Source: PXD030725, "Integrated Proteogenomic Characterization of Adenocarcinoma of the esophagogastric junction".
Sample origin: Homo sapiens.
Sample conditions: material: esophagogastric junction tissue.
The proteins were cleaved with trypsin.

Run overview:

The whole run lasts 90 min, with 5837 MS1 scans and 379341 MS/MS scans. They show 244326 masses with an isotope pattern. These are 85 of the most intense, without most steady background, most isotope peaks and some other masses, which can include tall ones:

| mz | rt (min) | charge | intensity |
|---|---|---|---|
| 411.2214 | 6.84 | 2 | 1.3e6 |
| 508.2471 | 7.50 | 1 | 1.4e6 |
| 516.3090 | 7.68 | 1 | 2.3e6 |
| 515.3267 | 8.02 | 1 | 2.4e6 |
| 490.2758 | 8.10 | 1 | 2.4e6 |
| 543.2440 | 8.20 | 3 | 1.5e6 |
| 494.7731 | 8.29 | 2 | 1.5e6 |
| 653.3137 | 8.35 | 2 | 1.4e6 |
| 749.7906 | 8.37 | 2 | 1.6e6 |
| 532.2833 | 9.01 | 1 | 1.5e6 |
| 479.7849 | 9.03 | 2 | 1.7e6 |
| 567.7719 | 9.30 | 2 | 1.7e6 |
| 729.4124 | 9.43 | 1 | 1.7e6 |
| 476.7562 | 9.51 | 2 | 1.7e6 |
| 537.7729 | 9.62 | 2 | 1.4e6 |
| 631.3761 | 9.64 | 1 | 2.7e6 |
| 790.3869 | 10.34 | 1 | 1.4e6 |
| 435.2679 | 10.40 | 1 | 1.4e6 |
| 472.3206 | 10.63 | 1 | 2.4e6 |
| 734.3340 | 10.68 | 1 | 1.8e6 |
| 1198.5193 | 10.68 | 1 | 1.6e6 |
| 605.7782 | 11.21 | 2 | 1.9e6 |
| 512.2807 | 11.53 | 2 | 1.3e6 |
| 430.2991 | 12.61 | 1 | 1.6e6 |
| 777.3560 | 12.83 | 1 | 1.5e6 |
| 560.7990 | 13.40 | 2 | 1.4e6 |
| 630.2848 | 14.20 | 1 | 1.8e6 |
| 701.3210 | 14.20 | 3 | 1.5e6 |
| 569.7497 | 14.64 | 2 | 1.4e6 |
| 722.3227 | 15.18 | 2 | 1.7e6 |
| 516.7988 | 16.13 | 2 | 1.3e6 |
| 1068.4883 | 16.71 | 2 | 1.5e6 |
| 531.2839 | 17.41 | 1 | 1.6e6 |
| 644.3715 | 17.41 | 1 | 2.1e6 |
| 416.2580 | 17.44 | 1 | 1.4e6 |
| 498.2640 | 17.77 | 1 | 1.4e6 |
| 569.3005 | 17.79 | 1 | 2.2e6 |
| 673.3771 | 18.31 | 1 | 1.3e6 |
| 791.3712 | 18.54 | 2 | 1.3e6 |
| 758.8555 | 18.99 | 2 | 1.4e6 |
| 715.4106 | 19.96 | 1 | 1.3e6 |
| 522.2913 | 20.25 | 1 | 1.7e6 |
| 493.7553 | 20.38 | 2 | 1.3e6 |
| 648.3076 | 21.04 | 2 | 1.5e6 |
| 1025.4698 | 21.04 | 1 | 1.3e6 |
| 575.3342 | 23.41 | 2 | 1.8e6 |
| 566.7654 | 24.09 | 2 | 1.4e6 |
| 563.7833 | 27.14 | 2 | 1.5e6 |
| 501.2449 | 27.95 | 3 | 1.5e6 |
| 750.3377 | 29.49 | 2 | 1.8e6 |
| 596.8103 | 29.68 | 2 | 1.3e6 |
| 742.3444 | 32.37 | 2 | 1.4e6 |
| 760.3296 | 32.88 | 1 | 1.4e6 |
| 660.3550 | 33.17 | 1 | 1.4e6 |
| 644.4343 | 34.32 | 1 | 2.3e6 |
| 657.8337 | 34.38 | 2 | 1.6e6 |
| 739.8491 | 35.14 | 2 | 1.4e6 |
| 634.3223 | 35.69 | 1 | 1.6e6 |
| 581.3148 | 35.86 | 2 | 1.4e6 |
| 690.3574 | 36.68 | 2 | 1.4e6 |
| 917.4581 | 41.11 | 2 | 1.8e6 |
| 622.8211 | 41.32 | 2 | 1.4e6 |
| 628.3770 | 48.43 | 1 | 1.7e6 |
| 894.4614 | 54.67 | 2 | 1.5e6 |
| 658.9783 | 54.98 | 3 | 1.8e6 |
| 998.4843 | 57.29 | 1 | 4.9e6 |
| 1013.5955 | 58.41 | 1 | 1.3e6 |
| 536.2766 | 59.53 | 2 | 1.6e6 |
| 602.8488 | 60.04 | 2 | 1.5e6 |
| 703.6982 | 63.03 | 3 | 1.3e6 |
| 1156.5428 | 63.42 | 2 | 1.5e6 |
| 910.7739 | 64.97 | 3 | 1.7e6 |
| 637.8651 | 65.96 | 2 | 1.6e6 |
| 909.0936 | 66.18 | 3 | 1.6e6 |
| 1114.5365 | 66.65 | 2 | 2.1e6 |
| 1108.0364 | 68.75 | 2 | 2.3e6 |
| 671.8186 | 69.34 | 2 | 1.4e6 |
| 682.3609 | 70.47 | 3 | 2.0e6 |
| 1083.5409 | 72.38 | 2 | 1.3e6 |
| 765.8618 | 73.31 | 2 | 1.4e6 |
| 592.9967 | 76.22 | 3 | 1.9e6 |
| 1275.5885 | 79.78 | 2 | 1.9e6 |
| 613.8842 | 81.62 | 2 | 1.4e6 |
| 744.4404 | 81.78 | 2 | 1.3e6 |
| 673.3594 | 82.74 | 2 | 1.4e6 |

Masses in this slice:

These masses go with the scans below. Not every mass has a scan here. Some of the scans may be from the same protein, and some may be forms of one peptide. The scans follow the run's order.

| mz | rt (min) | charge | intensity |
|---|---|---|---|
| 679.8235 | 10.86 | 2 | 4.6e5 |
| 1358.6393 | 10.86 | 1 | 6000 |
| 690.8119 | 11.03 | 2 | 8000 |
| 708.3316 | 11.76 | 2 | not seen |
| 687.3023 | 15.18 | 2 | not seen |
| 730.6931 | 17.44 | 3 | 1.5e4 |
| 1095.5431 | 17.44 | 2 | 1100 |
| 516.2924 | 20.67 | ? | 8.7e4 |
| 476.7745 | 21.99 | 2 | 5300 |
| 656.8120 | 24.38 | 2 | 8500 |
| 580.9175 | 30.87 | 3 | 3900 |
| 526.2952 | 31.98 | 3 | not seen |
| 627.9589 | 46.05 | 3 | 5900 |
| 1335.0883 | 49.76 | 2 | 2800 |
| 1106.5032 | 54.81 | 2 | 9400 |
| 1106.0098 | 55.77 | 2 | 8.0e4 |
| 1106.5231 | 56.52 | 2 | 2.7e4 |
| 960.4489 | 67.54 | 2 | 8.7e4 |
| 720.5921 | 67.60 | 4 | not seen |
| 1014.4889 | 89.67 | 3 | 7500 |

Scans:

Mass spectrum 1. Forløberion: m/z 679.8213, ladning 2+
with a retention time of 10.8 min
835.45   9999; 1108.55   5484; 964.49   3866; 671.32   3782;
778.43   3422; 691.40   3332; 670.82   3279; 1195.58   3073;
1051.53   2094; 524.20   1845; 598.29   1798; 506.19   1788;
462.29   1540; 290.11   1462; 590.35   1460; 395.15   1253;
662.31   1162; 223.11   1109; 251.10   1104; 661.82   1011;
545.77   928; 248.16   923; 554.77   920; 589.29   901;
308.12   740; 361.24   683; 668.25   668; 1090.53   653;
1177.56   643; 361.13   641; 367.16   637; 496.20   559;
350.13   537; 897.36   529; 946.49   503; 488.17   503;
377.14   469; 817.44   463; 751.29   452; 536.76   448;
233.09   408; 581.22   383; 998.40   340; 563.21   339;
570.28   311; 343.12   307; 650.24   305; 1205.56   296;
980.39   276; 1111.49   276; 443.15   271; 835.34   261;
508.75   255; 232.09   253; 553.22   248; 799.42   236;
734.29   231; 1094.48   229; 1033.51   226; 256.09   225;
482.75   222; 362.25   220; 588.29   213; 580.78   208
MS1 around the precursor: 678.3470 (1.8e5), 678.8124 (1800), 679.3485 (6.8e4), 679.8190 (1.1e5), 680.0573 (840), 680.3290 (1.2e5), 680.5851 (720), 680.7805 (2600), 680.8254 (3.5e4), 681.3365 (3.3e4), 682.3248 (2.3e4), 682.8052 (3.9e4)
Interpretation: YSGSEGSTQTLTK
Probability correct: 99%
Lower-ranked matches: none
Protein: Protein S100-P (S100P, P25815)
Labelled peaks: 248.16 is y2 | 361.24 is y3 | 462.29 is y4 | 590.35 is y5 | 691.40 is y6 | 778.43 is y7 | 835.45 is y8 | 964.49 is y9 | 482.75 is y9++ | 1051.53 is y10 | 1108.55 is y11 | 554.77 is y11++ | 1195.58 is y12 | 598.29 is y12++ | 251.10 is b2 | 308.12 is b3 | 395.15 is b4 | 524.20 is b5 | 581.22 is b6 | 668.25 is b7 | 897.36 is b9 | 998.40 is b10 | 1111.49 is b11 | 817.44 is y8-H2O | 946.49 is y9-H2O | 1033.51 is y10-H2O | 1090.53 is y11-H2O | 545.77 is y11-H2O++ | 1177.56 is y12-H2O | 589.29 is y12-H2O++ | 233.09 is b2-H2O | 290.11 is b3-H2O | 377.14 is b4-H2O | 506.19 is b5-H2O | 563.21 is b6-H2O | 650.24 is b7-H2O | 751.29 is b8-H2O | 980.39 is b10-H2O | 223.11 is a2 | 367.16 is a4 | 496.20 is a5 | 553.22 is a6 | 670.82 is prec-H2O++ | 361.13 is int(SGSE) | 671.32 is prec-H2O++ isotope

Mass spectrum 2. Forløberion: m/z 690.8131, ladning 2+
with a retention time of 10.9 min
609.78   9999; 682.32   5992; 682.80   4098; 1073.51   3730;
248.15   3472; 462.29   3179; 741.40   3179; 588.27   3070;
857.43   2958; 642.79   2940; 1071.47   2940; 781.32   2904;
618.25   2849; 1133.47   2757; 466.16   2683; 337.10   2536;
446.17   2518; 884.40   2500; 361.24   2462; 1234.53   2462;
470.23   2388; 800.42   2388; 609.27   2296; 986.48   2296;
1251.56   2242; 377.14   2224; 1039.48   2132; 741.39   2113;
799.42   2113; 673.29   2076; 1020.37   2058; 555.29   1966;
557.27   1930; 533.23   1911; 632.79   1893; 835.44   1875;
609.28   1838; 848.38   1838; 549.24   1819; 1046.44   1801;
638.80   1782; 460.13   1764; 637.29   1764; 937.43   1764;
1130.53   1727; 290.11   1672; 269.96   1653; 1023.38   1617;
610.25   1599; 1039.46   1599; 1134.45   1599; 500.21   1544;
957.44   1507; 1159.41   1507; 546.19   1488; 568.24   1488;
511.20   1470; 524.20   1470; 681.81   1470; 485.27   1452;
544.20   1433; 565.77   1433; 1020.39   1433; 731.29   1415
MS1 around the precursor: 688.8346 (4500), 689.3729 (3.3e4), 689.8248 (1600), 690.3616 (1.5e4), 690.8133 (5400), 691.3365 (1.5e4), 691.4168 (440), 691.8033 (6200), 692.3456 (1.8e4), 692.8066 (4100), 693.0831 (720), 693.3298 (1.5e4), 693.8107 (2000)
Interpretation: no peptide assigned

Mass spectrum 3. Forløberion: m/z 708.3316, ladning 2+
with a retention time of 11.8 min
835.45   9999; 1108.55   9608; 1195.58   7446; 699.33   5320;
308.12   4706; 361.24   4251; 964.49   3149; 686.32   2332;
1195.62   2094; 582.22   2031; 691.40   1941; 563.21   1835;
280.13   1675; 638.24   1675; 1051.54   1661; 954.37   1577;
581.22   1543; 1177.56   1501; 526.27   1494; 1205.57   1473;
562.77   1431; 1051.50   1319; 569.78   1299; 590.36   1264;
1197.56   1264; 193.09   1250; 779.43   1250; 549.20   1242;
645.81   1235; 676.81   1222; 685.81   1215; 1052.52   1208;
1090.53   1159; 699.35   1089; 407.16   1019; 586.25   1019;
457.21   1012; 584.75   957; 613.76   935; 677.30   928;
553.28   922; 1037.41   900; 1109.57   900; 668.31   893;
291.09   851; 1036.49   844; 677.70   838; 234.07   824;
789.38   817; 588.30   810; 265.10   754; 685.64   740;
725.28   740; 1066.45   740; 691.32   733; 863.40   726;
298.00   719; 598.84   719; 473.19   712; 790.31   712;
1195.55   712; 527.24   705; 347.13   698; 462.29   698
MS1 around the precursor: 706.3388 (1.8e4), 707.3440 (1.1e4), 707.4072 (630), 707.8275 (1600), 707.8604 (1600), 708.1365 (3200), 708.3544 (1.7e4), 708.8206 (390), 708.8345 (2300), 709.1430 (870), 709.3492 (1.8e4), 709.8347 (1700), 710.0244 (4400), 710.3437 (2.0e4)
Compared with scan 1, the neutral mass is about 57.02 Da heavier. Recurring here: that scan's y4, y5, y6, y8, y9, y10, y11 and y12. Shifted by that mass: that scan's b2 to 308.12, b5 to 581.22, b6 to 638.24, b7 to 725.28, b9 to 954.37.
Interpretation: [Carbamidomethyl]-YSGSEGSTQTLTK
Probability correct: 85%
Lower-ranked matches: none
Protein: Protein S100-P (S100P, P25815)
Labelled peaks: 361.24 is y3 | 462.29 is y4 | 590.36 is y5 | 691.40 is y6 | 835.45 is y8 | 964.49 is y9 | 1051.54 is y10 | 526.27 is y10++ | 1108.55 is y11 | 1195.58 is y12 | 308.12 is b2 | 581.22 is b5 | 638.24 is b6 | 725.28 is b7 | 954.37 is b9 | 1090.53 is y11-H2O | 1177.56 is y12-H2O | 347.13 is b3-H2O | 563.21 is b5-H2O | 1037.41 is b10-H2O | 193.09 is a1 | 280.13 is a2 | 699.33 is prec-H2O++

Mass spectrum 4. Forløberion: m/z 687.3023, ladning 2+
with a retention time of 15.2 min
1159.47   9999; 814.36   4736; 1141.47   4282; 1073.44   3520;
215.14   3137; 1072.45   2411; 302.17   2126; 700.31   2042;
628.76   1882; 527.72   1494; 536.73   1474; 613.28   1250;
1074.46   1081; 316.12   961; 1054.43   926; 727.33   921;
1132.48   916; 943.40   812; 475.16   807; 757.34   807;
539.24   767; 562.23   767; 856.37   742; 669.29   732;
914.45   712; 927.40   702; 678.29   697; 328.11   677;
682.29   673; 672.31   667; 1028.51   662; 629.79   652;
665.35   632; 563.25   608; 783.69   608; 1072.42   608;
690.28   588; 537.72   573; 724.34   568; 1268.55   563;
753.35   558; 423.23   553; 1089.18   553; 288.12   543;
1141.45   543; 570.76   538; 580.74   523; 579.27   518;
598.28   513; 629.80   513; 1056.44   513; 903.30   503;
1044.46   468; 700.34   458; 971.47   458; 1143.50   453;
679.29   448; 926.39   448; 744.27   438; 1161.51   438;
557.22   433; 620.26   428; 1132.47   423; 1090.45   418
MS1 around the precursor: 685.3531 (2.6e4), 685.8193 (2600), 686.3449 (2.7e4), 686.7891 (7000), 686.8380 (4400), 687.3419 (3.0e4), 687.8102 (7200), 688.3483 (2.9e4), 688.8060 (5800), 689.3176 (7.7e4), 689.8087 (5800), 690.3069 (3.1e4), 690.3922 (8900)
Interpretation: unknown

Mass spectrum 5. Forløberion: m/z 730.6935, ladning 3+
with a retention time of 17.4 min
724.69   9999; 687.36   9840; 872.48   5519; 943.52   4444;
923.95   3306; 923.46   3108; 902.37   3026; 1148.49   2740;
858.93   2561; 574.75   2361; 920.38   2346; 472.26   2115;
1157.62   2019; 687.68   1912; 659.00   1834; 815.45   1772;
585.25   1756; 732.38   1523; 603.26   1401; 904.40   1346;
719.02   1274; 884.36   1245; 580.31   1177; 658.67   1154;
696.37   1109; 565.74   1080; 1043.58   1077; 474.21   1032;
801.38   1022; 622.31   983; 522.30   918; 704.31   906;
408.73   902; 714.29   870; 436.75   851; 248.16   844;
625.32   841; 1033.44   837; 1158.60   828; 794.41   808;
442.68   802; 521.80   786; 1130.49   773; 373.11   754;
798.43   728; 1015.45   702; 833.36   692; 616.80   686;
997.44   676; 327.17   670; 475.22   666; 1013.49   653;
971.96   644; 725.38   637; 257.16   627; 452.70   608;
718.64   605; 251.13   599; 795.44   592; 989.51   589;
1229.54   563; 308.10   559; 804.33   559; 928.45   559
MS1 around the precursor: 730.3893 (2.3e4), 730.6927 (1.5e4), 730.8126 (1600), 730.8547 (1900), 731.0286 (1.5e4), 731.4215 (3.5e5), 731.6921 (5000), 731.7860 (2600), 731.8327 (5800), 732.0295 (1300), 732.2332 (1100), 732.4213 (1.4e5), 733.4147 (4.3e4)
Interpretation: ESKEEETSIDVAGKPNEVTK
Probability correct: 99%
Lower-ranked matches: none
Protein: Monocarboxylate transporter 1 (SLC16A1, P53985)
Labelled peaks: 248.16 is y2 | 687.36 is y6 | 815.45 is y7 | 872.48 is y8 | 436.75 is y8++ | 943.52 is y9 | 472.26 is y9++ | 521.80 is y10++ | 1157.62 is y11 | 794.41 is y15++ | 858.93 is y16++ | 923.46 is y17++ | 658.67 is y18+++ | 687.68 is y19+++ | 474.21 is b4 | 603.26 is b5 | 833.36 is b7 | 920.38 is b8 | 1148.49 is b10 | 574.75 is b10++ | 971.96 is b18++ | 798.43 is y7-NH3 | 327.17 is b3-H2O | 585.25 is b5-H2O | 714.29 is b6-H2O | 902.37 is b8-H2O | 1015.45 is b9-H2O | 1130.49 is b10-H2O | 565.74 is b10-H2O++ | 1229.54 is b11-H2O | 1013.49 is b19-H2O++ | 724.69 is prec-H2O+++ | 257.16 is int(AGK) | 522.30 is y10++ isotope | 659.00 is y18+++ isotope

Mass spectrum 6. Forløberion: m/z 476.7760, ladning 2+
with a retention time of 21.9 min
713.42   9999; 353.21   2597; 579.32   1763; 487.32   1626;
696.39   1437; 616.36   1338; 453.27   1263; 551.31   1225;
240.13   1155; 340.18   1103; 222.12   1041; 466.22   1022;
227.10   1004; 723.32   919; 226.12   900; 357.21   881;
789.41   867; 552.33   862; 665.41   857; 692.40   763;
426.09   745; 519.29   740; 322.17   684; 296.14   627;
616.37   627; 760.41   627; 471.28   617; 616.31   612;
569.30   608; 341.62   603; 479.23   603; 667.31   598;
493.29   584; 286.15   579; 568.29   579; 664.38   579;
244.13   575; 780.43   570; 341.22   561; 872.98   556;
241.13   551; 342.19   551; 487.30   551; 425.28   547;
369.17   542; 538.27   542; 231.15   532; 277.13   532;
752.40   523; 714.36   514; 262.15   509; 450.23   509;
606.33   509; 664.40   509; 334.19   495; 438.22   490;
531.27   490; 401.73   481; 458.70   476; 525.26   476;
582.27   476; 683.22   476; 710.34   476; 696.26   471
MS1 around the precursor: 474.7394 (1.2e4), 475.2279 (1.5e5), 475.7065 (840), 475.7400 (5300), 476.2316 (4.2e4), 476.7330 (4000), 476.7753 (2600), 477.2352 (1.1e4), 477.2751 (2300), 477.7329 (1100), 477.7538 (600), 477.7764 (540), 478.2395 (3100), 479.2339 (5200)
Interpretation: [Gln->pyro-Glu]-QKPELLNK
Probability correct: 99%
Lower-ranked matches: none
Protein: FACT complex subunit SPT16 (SUPT16H, Q9Y5B9)
Labelled peaks: 487.32 is y4 | 616.37 is y5 | 713.42 is y6 | 357.21 is y6++ | 240.13 is b2 | 466.22 is b4 | 579.32 is b5 | 692.40 is b6 | 244.13 is y2-NH3 | 696.39 is y6-NH3 | 222.12 is b2-H2O | 789.41 is b7-NH3 | 551.31 is a5 | 664.40 is a6 | 322.17 is int(PEL-H2O) | 340.18 is int(PEL) | 341.22 is int(LLN) | 453.27 is int(PELL)

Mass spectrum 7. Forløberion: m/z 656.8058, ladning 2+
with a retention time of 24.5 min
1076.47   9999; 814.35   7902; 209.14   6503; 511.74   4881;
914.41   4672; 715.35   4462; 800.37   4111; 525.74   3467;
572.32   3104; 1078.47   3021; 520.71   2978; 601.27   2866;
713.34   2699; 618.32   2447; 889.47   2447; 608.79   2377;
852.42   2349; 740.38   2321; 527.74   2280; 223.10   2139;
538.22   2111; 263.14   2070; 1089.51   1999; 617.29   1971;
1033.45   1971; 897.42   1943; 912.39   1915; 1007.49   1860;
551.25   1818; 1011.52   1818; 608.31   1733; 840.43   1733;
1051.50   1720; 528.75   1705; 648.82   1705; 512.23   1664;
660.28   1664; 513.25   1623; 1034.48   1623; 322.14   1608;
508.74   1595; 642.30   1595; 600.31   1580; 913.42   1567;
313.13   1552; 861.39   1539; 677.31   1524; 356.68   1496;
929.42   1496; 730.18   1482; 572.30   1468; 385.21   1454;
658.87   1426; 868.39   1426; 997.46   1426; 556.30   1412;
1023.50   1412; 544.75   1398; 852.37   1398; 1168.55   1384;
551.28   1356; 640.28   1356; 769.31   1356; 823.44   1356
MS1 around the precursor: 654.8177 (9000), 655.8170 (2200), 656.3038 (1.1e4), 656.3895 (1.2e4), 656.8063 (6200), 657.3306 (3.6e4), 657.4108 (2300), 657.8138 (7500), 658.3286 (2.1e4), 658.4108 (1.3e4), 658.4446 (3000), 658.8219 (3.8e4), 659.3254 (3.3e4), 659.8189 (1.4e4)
Interpretation: HVFEQASNHPF
Probability correct: 99%
Lower-ranked matches: none
Protein: Protein kinase C iota type (PRKCI, P41743)
Labelled peaks: 263.14 is y2 | 601.27 is y5 | 800.37 is y7 | 929.42 is y8 | 1076.47 is y9 | 513.25 is b4 | 356.68 is b6++ | 913.42 is b8 | 525.74 is b9++ | 912.39 is y8-NH3 | 1033.45 is b9-NH3 | 209.14 is a2

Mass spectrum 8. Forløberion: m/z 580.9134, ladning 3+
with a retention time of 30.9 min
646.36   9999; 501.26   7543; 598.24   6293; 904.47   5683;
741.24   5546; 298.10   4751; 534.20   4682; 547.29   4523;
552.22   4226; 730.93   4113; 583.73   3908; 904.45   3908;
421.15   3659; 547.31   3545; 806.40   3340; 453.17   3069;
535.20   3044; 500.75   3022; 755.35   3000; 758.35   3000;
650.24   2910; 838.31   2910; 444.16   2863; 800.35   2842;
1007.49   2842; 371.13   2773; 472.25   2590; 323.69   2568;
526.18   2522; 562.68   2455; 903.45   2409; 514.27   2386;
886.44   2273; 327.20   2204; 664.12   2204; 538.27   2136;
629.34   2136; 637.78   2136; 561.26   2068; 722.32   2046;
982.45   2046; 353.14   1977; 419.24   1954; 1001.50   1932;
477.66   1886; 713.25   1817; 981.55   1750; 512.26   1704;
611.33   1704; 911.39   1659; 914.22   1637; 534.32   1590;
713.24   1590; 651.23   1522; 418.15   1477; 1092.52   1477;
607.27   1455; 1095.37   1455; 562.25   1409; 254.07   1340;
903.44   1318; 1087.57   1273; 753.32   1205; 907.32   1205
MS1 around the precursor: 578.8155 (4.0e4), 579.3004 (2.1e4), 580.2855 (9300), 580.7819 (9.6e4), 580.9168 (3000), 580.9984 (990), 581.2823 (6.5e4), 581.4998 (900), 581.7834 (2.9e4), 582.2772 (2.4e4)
Interpretation: C[Carbamidomethyl]HPGEC[Carbamidomethyl]PPC[Carbamidomethyl]VQMLR
Probability correct: 99%
Lower-ranked matches: none
Protein: NF-X1-type zinc finger protein NFXL1 (NFXL1, Q6ZNB6)
Labelled peaks: 419.24 is y3 | 547.31 is y4 | 646.36 is y5 | 323.69 is y5++ | 806.40 is y6 | 903.45 is y7 | 500.75 is y8++ | 722.32 is y12++ | 298.10 is b2 | 741.24 is b6 | 371.13 is b6++ | 838.31 is b7 | 1095.37 is b9 | 629.34 is y5-NH3 | 886.44 is y7-NH3 | 713.25 is a6

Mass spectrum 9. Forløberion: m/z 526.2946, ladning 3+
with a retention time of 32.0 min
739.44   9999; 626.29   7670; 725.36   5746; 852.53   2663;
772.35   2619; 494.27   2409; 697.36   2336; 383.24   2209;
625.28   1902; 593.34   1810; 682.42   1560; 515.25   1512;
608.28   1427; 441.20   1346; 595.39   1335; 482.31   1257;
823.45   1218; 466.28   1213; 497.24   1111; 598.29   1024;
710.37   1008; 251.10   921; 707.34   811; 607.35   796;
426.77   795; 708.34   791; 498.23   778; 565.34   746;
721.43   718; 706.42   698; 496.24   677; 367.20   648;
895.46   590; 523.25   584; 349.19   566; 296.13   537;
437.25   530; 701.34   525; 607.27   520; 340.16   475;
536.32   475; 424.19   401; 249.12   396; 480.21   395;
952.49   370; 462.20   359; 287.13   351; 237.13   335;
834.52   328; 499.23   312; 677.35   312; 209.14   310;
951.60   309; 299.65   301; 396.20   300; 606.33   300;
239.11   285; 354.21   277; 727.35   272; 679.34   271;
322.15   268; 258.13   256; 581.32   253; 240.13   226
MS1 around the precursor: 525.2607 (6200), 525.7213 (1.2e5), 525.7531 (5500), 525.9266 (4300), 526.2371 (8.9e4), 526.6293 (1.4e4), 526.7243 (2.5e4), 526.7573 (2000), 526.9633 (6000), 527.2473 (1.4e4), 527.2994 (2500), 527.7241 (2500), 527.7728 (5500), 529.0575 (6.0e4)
Interpretation: TTHTGQVLGSLVHVK
Probability correct: 99%
Lower-ranked matches: none
Protein: Cocaine esterase (CES2, O00748)
Labelled peaks: 383.24 is y3 | 482.31 is y4 | 595.39 is y5 | 682.42 is y6 | 739.44 is y7 | 852.53 is y8 | 426.77 is y8++ | 951.60 is y9 | 340.16 is b3 | 441.20 is b4 | 498.23 is b5 | 626.29 is b6 | 725.36 is b7 | 895.46 is b9 | 721.43 is y7-H2O | 834.52 is y8-H2O | 322.15 is b3-H2O | 480.21 is b5-H2O | 608.28 is b6-H2O | 707.34 is b7-H2O | 708.34 is b7-NH3 | 598.29 is a6 | 697.36 is a7 | 209.14 is int(VH-CO) | 237.13 is int(VH) | 424.19 is int(HTGQ) | 437.25 is int(SLVH)
Looks chimeric with: DYFEEYGK (2+, m/z 525.72): 367.20 is y3 | 496.24 is y4 | 625.28 is y5 | 772.35 is y6

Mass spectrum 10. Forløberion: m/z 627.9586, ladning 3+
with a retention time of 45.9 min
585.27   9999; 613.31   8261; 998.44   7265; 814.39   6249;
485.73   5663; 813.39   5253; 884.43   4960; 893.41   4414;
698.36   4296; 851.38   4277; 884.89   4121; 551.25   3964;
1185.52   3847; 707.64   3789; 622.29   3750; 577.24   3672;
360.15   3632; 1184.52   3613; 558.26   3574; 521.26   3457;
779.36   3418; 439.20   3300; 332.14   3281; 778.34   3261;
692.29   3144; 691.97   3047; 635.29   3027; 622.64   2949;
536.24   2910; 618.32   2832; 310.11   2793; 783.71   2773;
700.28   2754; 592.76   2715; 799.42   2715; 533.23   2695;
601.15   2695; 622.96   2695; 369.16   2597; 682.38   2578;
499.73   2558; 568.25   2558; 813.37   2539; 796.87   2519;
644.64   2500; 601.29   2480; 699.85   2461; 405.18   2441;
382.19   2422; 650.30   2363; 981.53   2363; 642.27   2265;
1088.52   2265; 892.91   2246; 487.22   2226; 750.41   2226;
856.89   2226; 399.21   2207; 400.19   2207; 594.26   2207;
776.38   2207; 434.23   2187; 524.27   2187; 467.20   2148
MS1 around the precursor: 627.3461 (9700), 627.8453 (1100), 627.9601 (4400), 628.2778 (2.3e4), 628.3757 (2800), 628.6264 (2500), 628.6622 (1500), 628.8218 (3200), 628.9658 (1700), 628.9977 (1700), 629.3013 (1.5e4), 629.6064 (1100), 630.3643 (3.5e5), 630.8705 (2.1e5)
Interpretation: LGC[Carbamidomethyl]HPQTGFADIQGHPF
Probability correct: 99%
Lower-ranked matches: none
Protein: Protein kinase C iota type (PRKCI, P41743)
Labelled peaks: 400.19 is y3 | 585.27 is y5 | 698.36 is y6 | 813.39 is y7 | 884.43 is y8 | 1088.52 is y10 | 776.38 is y14++ | 884.89 is y16++ | 851.38 is b8 | 998.44 is b9 | 499.73 is b9++ | 1184.52 is b11 | 592.76 is b11++ | 382.19 is y3-H2O | 568.25 is y5-NH3 | 536.24 is y10-NH3++ | 650.30 is y12-H2O++ | 622.29 is prec-NH3+++ | 1185.52 is b11 isotope

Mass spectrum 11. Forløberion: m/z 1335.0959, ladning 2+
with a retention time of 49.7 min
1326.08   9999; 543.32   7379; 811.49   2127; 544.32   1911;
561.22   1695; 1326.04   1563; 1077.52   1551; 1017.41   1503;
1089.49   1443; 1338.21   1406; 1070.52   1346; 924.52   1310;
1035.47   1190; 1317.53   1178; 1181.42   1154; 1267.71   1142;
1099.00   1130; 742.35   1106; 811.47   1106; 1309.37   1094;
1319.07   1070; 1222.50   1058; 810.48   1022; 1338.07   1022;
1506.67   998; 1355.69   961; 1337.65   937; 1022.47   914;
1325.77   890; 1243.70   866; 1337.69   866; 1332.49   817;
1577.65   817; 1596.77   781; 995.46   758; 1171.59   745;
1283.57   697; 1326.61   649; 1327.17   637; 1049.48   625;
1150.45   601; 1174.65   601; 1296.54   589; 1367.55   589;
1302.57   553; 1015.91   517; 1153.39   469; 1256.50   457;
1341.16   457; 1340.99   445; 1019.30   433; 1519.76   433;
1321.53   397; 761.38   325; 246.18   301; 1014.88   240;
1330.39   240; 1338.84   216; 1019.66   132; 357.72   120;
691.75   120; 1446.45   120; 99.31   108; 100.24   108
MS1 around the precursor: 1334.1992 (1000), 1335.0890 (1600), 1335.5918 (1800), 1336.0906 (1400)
Interpretation: not identified

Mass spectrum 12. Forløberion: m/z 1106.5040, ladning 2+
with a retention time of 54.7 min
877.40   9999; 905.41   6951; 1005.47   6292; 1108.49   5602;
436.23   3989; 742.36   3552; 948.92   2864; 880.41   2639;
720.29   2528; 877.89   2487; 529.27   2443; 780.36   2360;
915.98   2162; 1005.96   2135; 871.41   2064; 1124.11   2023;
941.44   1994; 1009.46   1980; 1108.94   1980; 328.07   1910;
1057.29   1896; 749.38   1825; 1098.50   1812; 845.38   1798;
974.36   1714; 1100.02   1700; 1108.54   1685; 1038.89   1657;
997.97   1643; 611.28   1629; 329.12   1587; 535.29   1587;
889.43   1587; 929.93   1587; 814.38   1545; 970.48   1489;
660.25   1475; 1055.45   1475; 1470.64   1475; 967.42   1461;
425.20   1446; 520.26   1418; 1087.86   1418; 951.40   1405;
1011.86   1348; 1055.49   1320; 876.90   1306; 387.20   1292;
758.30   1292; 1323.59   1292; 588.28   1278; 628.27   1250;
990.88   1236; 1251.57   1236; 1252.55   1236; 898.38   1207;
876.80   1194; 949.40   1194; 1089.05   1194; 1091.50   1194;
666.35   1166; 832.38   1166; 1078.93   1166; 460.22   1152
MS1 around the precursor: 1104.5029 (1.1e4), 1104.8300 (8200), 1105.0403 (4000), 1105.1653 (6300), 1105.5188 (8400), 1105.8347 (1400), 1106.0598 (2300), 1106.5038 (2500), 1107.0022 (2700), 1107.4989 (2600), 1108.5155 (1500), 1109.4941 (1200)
Interpretation: AMLSGPGQFAENETN[Deamidated]EVNFR
Probability correct: 90%
Lower-ranked matches: none
Protein: Elongin-C (ELOC, Q15369)
Labelled peaks: 436.23 is y3 | 535.29 is y4 | 880.41 is y7 | 1009.46 is y8 | 1252.55 is y10 | 1323.59 is y11 | 1470.64 is y12 | 876.90 is y15++ | 905.41 is y16++ | 948.92 is y17++ | 1005.47 is y18++ | 460.22 is b5 | 742.36 is b8 | 889.43 is b9 | 871.41 is b9-H2O

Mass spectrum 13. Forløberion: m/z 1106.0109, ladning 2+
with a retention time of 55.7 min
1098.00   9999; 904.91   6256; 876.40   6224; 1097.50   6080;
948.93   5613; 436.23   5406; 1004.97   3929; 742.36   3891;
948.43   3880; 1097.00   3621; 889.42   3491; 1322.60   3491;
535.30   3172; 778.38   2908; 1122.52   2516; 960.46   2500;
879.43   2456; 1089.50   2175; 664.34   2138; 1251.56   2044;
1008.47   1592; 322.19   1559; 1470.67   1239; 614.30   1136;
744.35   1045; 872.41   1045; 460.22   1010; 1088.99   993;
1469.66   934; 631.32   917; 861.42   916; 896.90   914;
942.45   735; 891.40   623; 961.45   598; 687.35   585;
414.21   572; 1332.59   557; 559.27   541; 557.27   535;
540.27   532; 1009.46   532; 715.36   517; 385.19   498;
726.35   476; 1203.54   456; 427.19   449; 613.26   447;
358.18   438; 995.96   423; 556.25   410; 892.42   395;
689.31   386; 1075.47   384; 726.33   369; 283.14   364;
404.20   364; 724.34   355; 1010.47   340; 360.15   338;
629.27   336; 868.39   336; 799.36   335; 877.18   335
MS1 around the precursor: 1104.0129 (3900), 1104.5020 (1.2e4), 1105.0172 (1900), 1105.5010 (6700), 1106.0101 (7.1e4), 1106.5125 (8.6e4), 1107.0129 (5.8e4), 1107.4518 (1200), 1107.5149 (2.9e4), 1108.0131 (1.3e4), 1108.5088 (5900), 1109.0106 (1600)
Compared with scan 12, the neutral mass is about 0.99 Da lighter. Shared peaks include scan 12's b5, b8, b9, y3 and y4. Moved by the same mass: that scan's y7 to 879.43, y8 to 1008.47, y10 to 1251.56, y11 to 1322.60, y12 to 1469.66.
Interpretation: AMLSGPGQFAENETNEVNFR
Probability correct: 99%
Lower-ranked matches: none
Protein: Elongin-C (ELOC, Q15369)
Labelled peaks: 322.19 is y2 | 436.23 is y3 | 535.30 is y4 | 664.34 is y5 | 778.38 is y6 | 879.43 is y7 | 1008.47 is y8 | 1122.52 is y9 | 1251.56 is y10 | 1322.60 is y11 | 1469.66 is y12 | 799.36 is y13++ | 876.40 is y15++ | 904.91 is y16++ | 948.43 is y17++ | 1004.97 is y18++ | 460.22 is b5 | 557.27 is b6 | 614.30 is b7 | 742.36 is b8 | 889.42 is b9 | 960.46 is b10 | 1089.50 is b11 | 1203.54 is b12 | 1332.59 is b13 | 861.42 is y7-H2O | 726.33 is y12-H2O++ | 995.96 is y18-H2O++ | 385.19 is b4-H2O | 724.34 is b8-H2O | 942.45 is b10-H2O | 1097.00 is prec-H2O++ | 1097.50 is prec-NH3++ | 283.14 is int(PGQ) | 948.93 is y17++ isotope | 1098.00 is prec-NH3++ isotope | 1470.67 is y12 isotope

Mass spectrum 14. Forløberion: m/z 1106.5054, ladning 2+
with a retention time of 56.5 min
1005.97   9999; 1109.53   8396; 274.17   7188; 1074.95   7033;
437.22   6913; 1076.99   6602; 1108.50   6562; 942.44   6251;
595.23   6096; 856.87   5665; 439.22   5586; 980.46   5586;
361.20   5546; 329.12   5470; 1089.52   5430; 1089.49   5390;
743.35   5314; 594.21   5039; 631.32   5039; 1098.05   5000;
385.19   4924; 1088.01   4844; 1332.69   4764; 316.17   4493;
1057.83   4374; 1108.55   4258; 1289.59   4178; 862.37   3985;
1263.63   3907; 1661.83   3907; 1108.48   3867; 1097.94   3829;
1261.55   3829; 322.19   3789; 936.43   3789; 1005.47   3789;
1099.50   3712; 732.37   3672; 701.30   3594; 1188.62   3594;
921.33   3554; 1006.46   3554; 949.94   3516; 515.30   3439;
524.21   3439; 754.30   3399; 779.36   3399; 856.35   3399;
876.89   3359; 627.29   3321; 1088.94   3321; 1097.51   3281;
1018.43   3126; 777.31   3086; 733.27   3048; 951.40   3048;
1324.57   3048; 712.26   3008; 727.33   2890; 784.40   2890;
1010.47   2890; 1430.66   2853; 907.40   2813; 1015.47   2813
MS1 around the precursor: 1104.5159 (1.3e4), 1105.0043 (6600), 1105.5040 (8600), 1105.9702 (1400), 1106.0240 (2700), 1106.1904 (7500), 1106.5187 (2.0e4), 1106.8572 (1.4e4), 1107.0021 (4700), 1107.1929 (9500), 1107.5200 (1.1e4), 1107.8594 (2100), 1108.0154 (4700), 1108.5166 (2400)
Against scan 13, this peptide measures about 0.99 Da heavier. Shared peaks include scan 13's b11 and y2. Shifted by that mass, divided by the ion's charge: scan 13's y6 to 779.36, y15++ to 876.89.
Interpretation: AMLSGPGQFAENETNEVN[Deamidated]FR
Probability correct: 75%
Lower-ranked matches: none
Protein: Elongin-C (ELOC, Q15369), if the peptide is right
Labelled peaks: 322.19 is y2 | 779.36 is y6 | 876.89 is y15++ | 316.17 is b3 | 1089.49 is b11 | 385.19 is b4-H2O | 942.44 is b10-H2O

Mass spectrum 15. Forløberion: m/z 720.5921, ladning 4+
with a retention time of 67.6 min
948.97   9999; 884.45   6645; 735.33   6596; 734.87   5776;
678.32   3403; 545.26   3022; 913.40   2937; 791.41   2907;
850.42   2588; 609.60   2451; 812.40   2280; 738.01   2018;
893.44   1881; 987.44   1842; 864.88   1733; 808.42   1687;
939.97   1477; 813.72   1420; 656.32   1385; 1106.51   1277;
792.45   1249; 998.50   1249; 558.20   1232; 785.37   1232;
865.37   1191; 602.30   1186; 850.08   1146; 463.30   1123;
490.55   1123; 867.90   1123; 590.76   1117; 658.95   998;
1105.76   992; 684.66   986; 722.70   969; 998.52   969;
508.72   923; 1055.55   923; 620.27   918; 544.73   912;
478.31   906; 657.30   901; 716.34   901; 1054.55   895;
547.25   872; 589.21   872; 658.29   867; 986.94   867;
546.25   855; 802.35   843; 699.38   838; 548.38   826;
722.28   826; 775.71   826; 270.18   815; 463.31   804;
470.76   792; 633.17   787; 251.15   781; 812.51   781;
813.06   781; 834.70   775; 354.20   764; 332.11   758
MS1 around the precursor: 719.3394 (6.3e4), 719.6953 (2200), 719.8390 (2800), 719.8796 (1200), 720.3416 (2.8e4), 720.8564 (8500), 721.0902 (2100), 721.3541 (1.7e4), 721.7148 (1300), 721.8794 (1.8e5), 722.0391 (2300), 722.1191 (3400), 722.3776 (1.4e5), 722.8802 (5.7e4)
Interpretation: DSELLIHVFPC[Carbamidomethyl]VPERPGMPC[Carbamidomethyl]PGEDK
Probability correct: 90%
Lower-ranked matches: none
Protein: Protein kinase C iota type (PRKCI, P41743)
Labelled peaks: 545.26 is y5 | 802.35 is y7 | 735.33 is y13++ | 490.55 is y13+++ | 864.88 is y15++ | 913.40 is y16++ | 986.94 is y17++ | 658.29 is y17+++ | 812.40 is y21+++ | 850.08 is y22+++ | 332.11 is b3 | 808.42 is b7 | 1054.55 is b9 | 656.32 is b11++ | 716.34 is prec-NH3++++ | 463.30 is int(LIHV) | 850.42 is y22+++ isotope | 987.44 is y17++ isotope | 1055.55 is b9 isotope

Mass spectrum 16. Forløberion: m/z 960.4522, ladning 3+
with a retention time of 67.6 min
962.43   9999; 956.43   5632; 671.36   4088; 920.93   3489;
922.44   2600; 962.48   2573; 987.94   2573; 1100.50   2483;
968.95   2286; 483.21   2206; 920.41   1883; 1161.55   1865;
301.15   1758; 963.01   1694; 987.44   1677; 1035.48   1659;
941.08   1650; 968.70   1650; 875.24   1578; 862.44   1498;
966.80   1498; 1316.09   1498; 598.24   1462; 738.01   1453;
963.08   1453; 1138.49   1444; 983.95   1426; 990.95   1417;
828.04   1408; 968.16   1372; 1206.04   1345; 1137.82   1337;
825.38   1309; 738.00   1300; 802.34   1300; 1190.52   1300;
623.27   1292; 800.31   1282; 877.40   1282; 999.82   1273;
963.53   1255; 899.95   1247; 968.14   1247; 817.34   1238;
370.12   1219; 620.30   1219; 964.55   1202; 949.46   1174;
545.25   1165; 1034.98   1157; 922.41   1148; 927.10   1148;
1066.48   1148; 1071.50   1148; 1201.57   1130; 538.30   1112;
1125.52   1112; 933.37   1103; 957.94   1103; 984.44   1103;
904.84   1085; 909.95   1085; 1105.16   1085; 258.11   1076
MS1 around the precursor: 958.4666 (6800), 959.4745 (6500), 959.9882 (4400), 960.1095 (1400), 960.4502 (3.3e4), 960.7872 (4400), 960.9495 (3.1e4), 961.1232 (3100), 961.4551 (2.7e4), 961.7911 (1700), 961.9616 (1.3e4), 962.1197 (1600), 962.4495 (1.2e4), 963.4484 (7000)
Interpretation: DSELLIHVFPC[Carbamidomethyl]VPERPGMPC[Carbamidomethyl]PGEDK
Probability correct: 60%
Lower-ranked matches: none
Protein: Protein kinase C iota type (PRKCI, P41743), if the peptide is right
Labelled peaks: 545.25 is y5 | 802.34 is y7 | 933.37 is y8 | 1161.55 is y20++ | 671.36 is b6

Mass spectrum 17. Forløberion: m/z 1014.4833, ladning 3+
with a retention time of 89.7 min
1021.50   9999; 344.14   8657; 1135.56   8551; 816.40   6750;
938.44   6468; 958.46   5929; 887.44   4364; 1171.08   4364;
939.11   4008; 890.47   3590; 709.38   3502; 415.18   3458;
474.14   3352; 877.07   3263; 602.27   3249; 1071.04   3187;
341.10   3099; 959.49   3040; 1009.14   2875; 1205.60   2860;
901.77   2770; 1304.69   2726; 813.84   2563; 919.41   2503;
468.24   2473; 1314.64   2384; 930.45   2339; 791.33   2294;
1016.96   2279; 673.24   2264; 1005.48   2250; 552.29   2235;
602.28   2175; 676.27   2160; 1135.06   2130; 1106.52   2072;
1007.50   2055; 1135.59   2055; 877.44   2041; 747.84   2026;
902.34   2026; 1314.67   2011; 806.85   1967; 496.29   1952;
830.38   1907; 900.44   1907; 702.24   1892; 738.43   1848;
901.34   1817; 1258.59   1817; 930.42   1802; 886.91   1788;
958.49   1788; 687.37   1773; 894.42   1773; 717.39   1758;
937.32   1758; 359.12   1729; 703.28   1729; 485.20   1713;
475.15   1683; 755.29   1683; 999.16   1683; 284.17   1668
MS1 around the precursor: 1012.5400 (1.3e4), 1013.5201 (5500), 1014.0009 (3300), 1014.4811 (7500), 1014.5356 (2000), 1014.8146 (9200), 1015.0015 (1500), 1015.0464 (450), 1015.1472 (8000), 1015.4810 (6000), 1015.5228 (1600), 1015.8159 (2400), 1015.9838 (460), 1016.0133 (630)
Interpretation: DLDAN[Deamidated]GDAQVDFSEFIVFVAAITSAC[Carbamidomethyl]HK
Probability correct: 65%
Lower-ranked matches: DLDANGDAQ[Deamidated]VDFSEFIVFVAAITSAC[Carbamidomethyl]HK (confidence 15%)
Protein: Protein S100-P (S100P, P25815), if the peptide is right
Labelled peaks for the leading candidate: 284.17 is y2 | 602.27 is y5 | 816.40 is y7 | 887.44 is y8 | 958.49 is y9 | 1021.50 is y18++ | 1071.04 is y19++ | 1135.06 is y20++ | 938.44 is y26+++ | 344.14 is b3 | 415.18 is b4 | 901.34 is b9 | 755.29 is b8-H2O | 359.12 is int(DAN[Deamidated]G)

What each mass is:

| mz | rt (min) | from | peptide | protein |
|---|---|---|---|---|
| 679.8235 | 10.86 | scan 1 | YSGSEGSTQTLTK | S100P |
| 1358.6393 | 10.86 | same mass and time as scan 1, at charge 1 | YSGSEGSTQTLTK | S100P |
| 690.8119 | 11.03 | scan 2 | unlabelled | - |
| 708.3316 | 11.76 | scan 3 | [Carbamidomethyl]-YSGSEGSTQTLTK | S100P |
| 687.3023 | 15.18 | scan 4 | unlabelled | - |
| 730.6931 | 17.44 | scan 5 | ESKEEETSIDVAGKPNEVTK | SLC16A1 |
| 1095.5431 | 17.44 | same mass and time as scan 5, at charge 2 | ESKEEETSIDVAGKPNEVTK | SLC16A1 |
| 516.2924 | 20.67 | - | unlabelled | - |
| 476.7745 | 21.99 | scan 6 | [Gln->pyro-Glu]-QKPELLNK | SUPT16H |
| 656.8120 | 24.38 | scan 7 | HVFEQASNHPF | PRKCI |
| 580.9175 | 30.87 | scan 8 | C[Carbamidomethyl]HPGEC[Carbamidomethyl]PPC[Carbamidomethyl]VQMLR | NFXL1 |
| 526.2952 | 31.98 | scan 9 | TTHTGQVLGSLVHVK | CES2 |
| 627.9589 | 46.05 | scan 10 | LGC[Carbamidomethyl]HPQTGFADIQGHPF | PRKCI |
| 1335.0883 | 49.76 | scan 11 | unlabelled | - |
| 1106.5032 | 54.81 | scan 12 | AMLSGPGQFAENETN[Deamidated]EVNFR | ELOC |
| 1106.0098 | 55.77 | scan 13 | AMLSGPGQFAENETNEVNFR | ELOC |
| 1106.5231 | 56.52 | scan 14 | AMLSGPGQFAENETNEVN[Deamidated]FR (uncertain) | ELOC, if the peptide is right |
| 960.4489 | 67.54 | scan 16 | DSELLIHVFPC[Carbamidomethyl]VPERPGMPC[Carbamidomethyl]PGEDK (uncertain) | PRKCI, if the peptide is right |
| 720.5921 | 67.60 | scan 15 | DSELLIHVFPC[Carbamidomethyl]VPERPGMPC[Carbamidomethyl]PGEDK | PRKCI |
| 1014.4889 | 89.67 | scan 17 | DLDAN[Deamidated]GDAQVDFSEFIVFVAAITSAC[Carbamidomethyl]HK (uncertain) | S100P, if the peptide is right |

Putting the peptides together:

- Scans 7, 10 and 15: 3 peptides of Protein kinase C iota type (PRKCI, P41743). These scans cover residues 98-122, 304-314 and 505-521 of its 596 residues. Scan 16 may belong here too.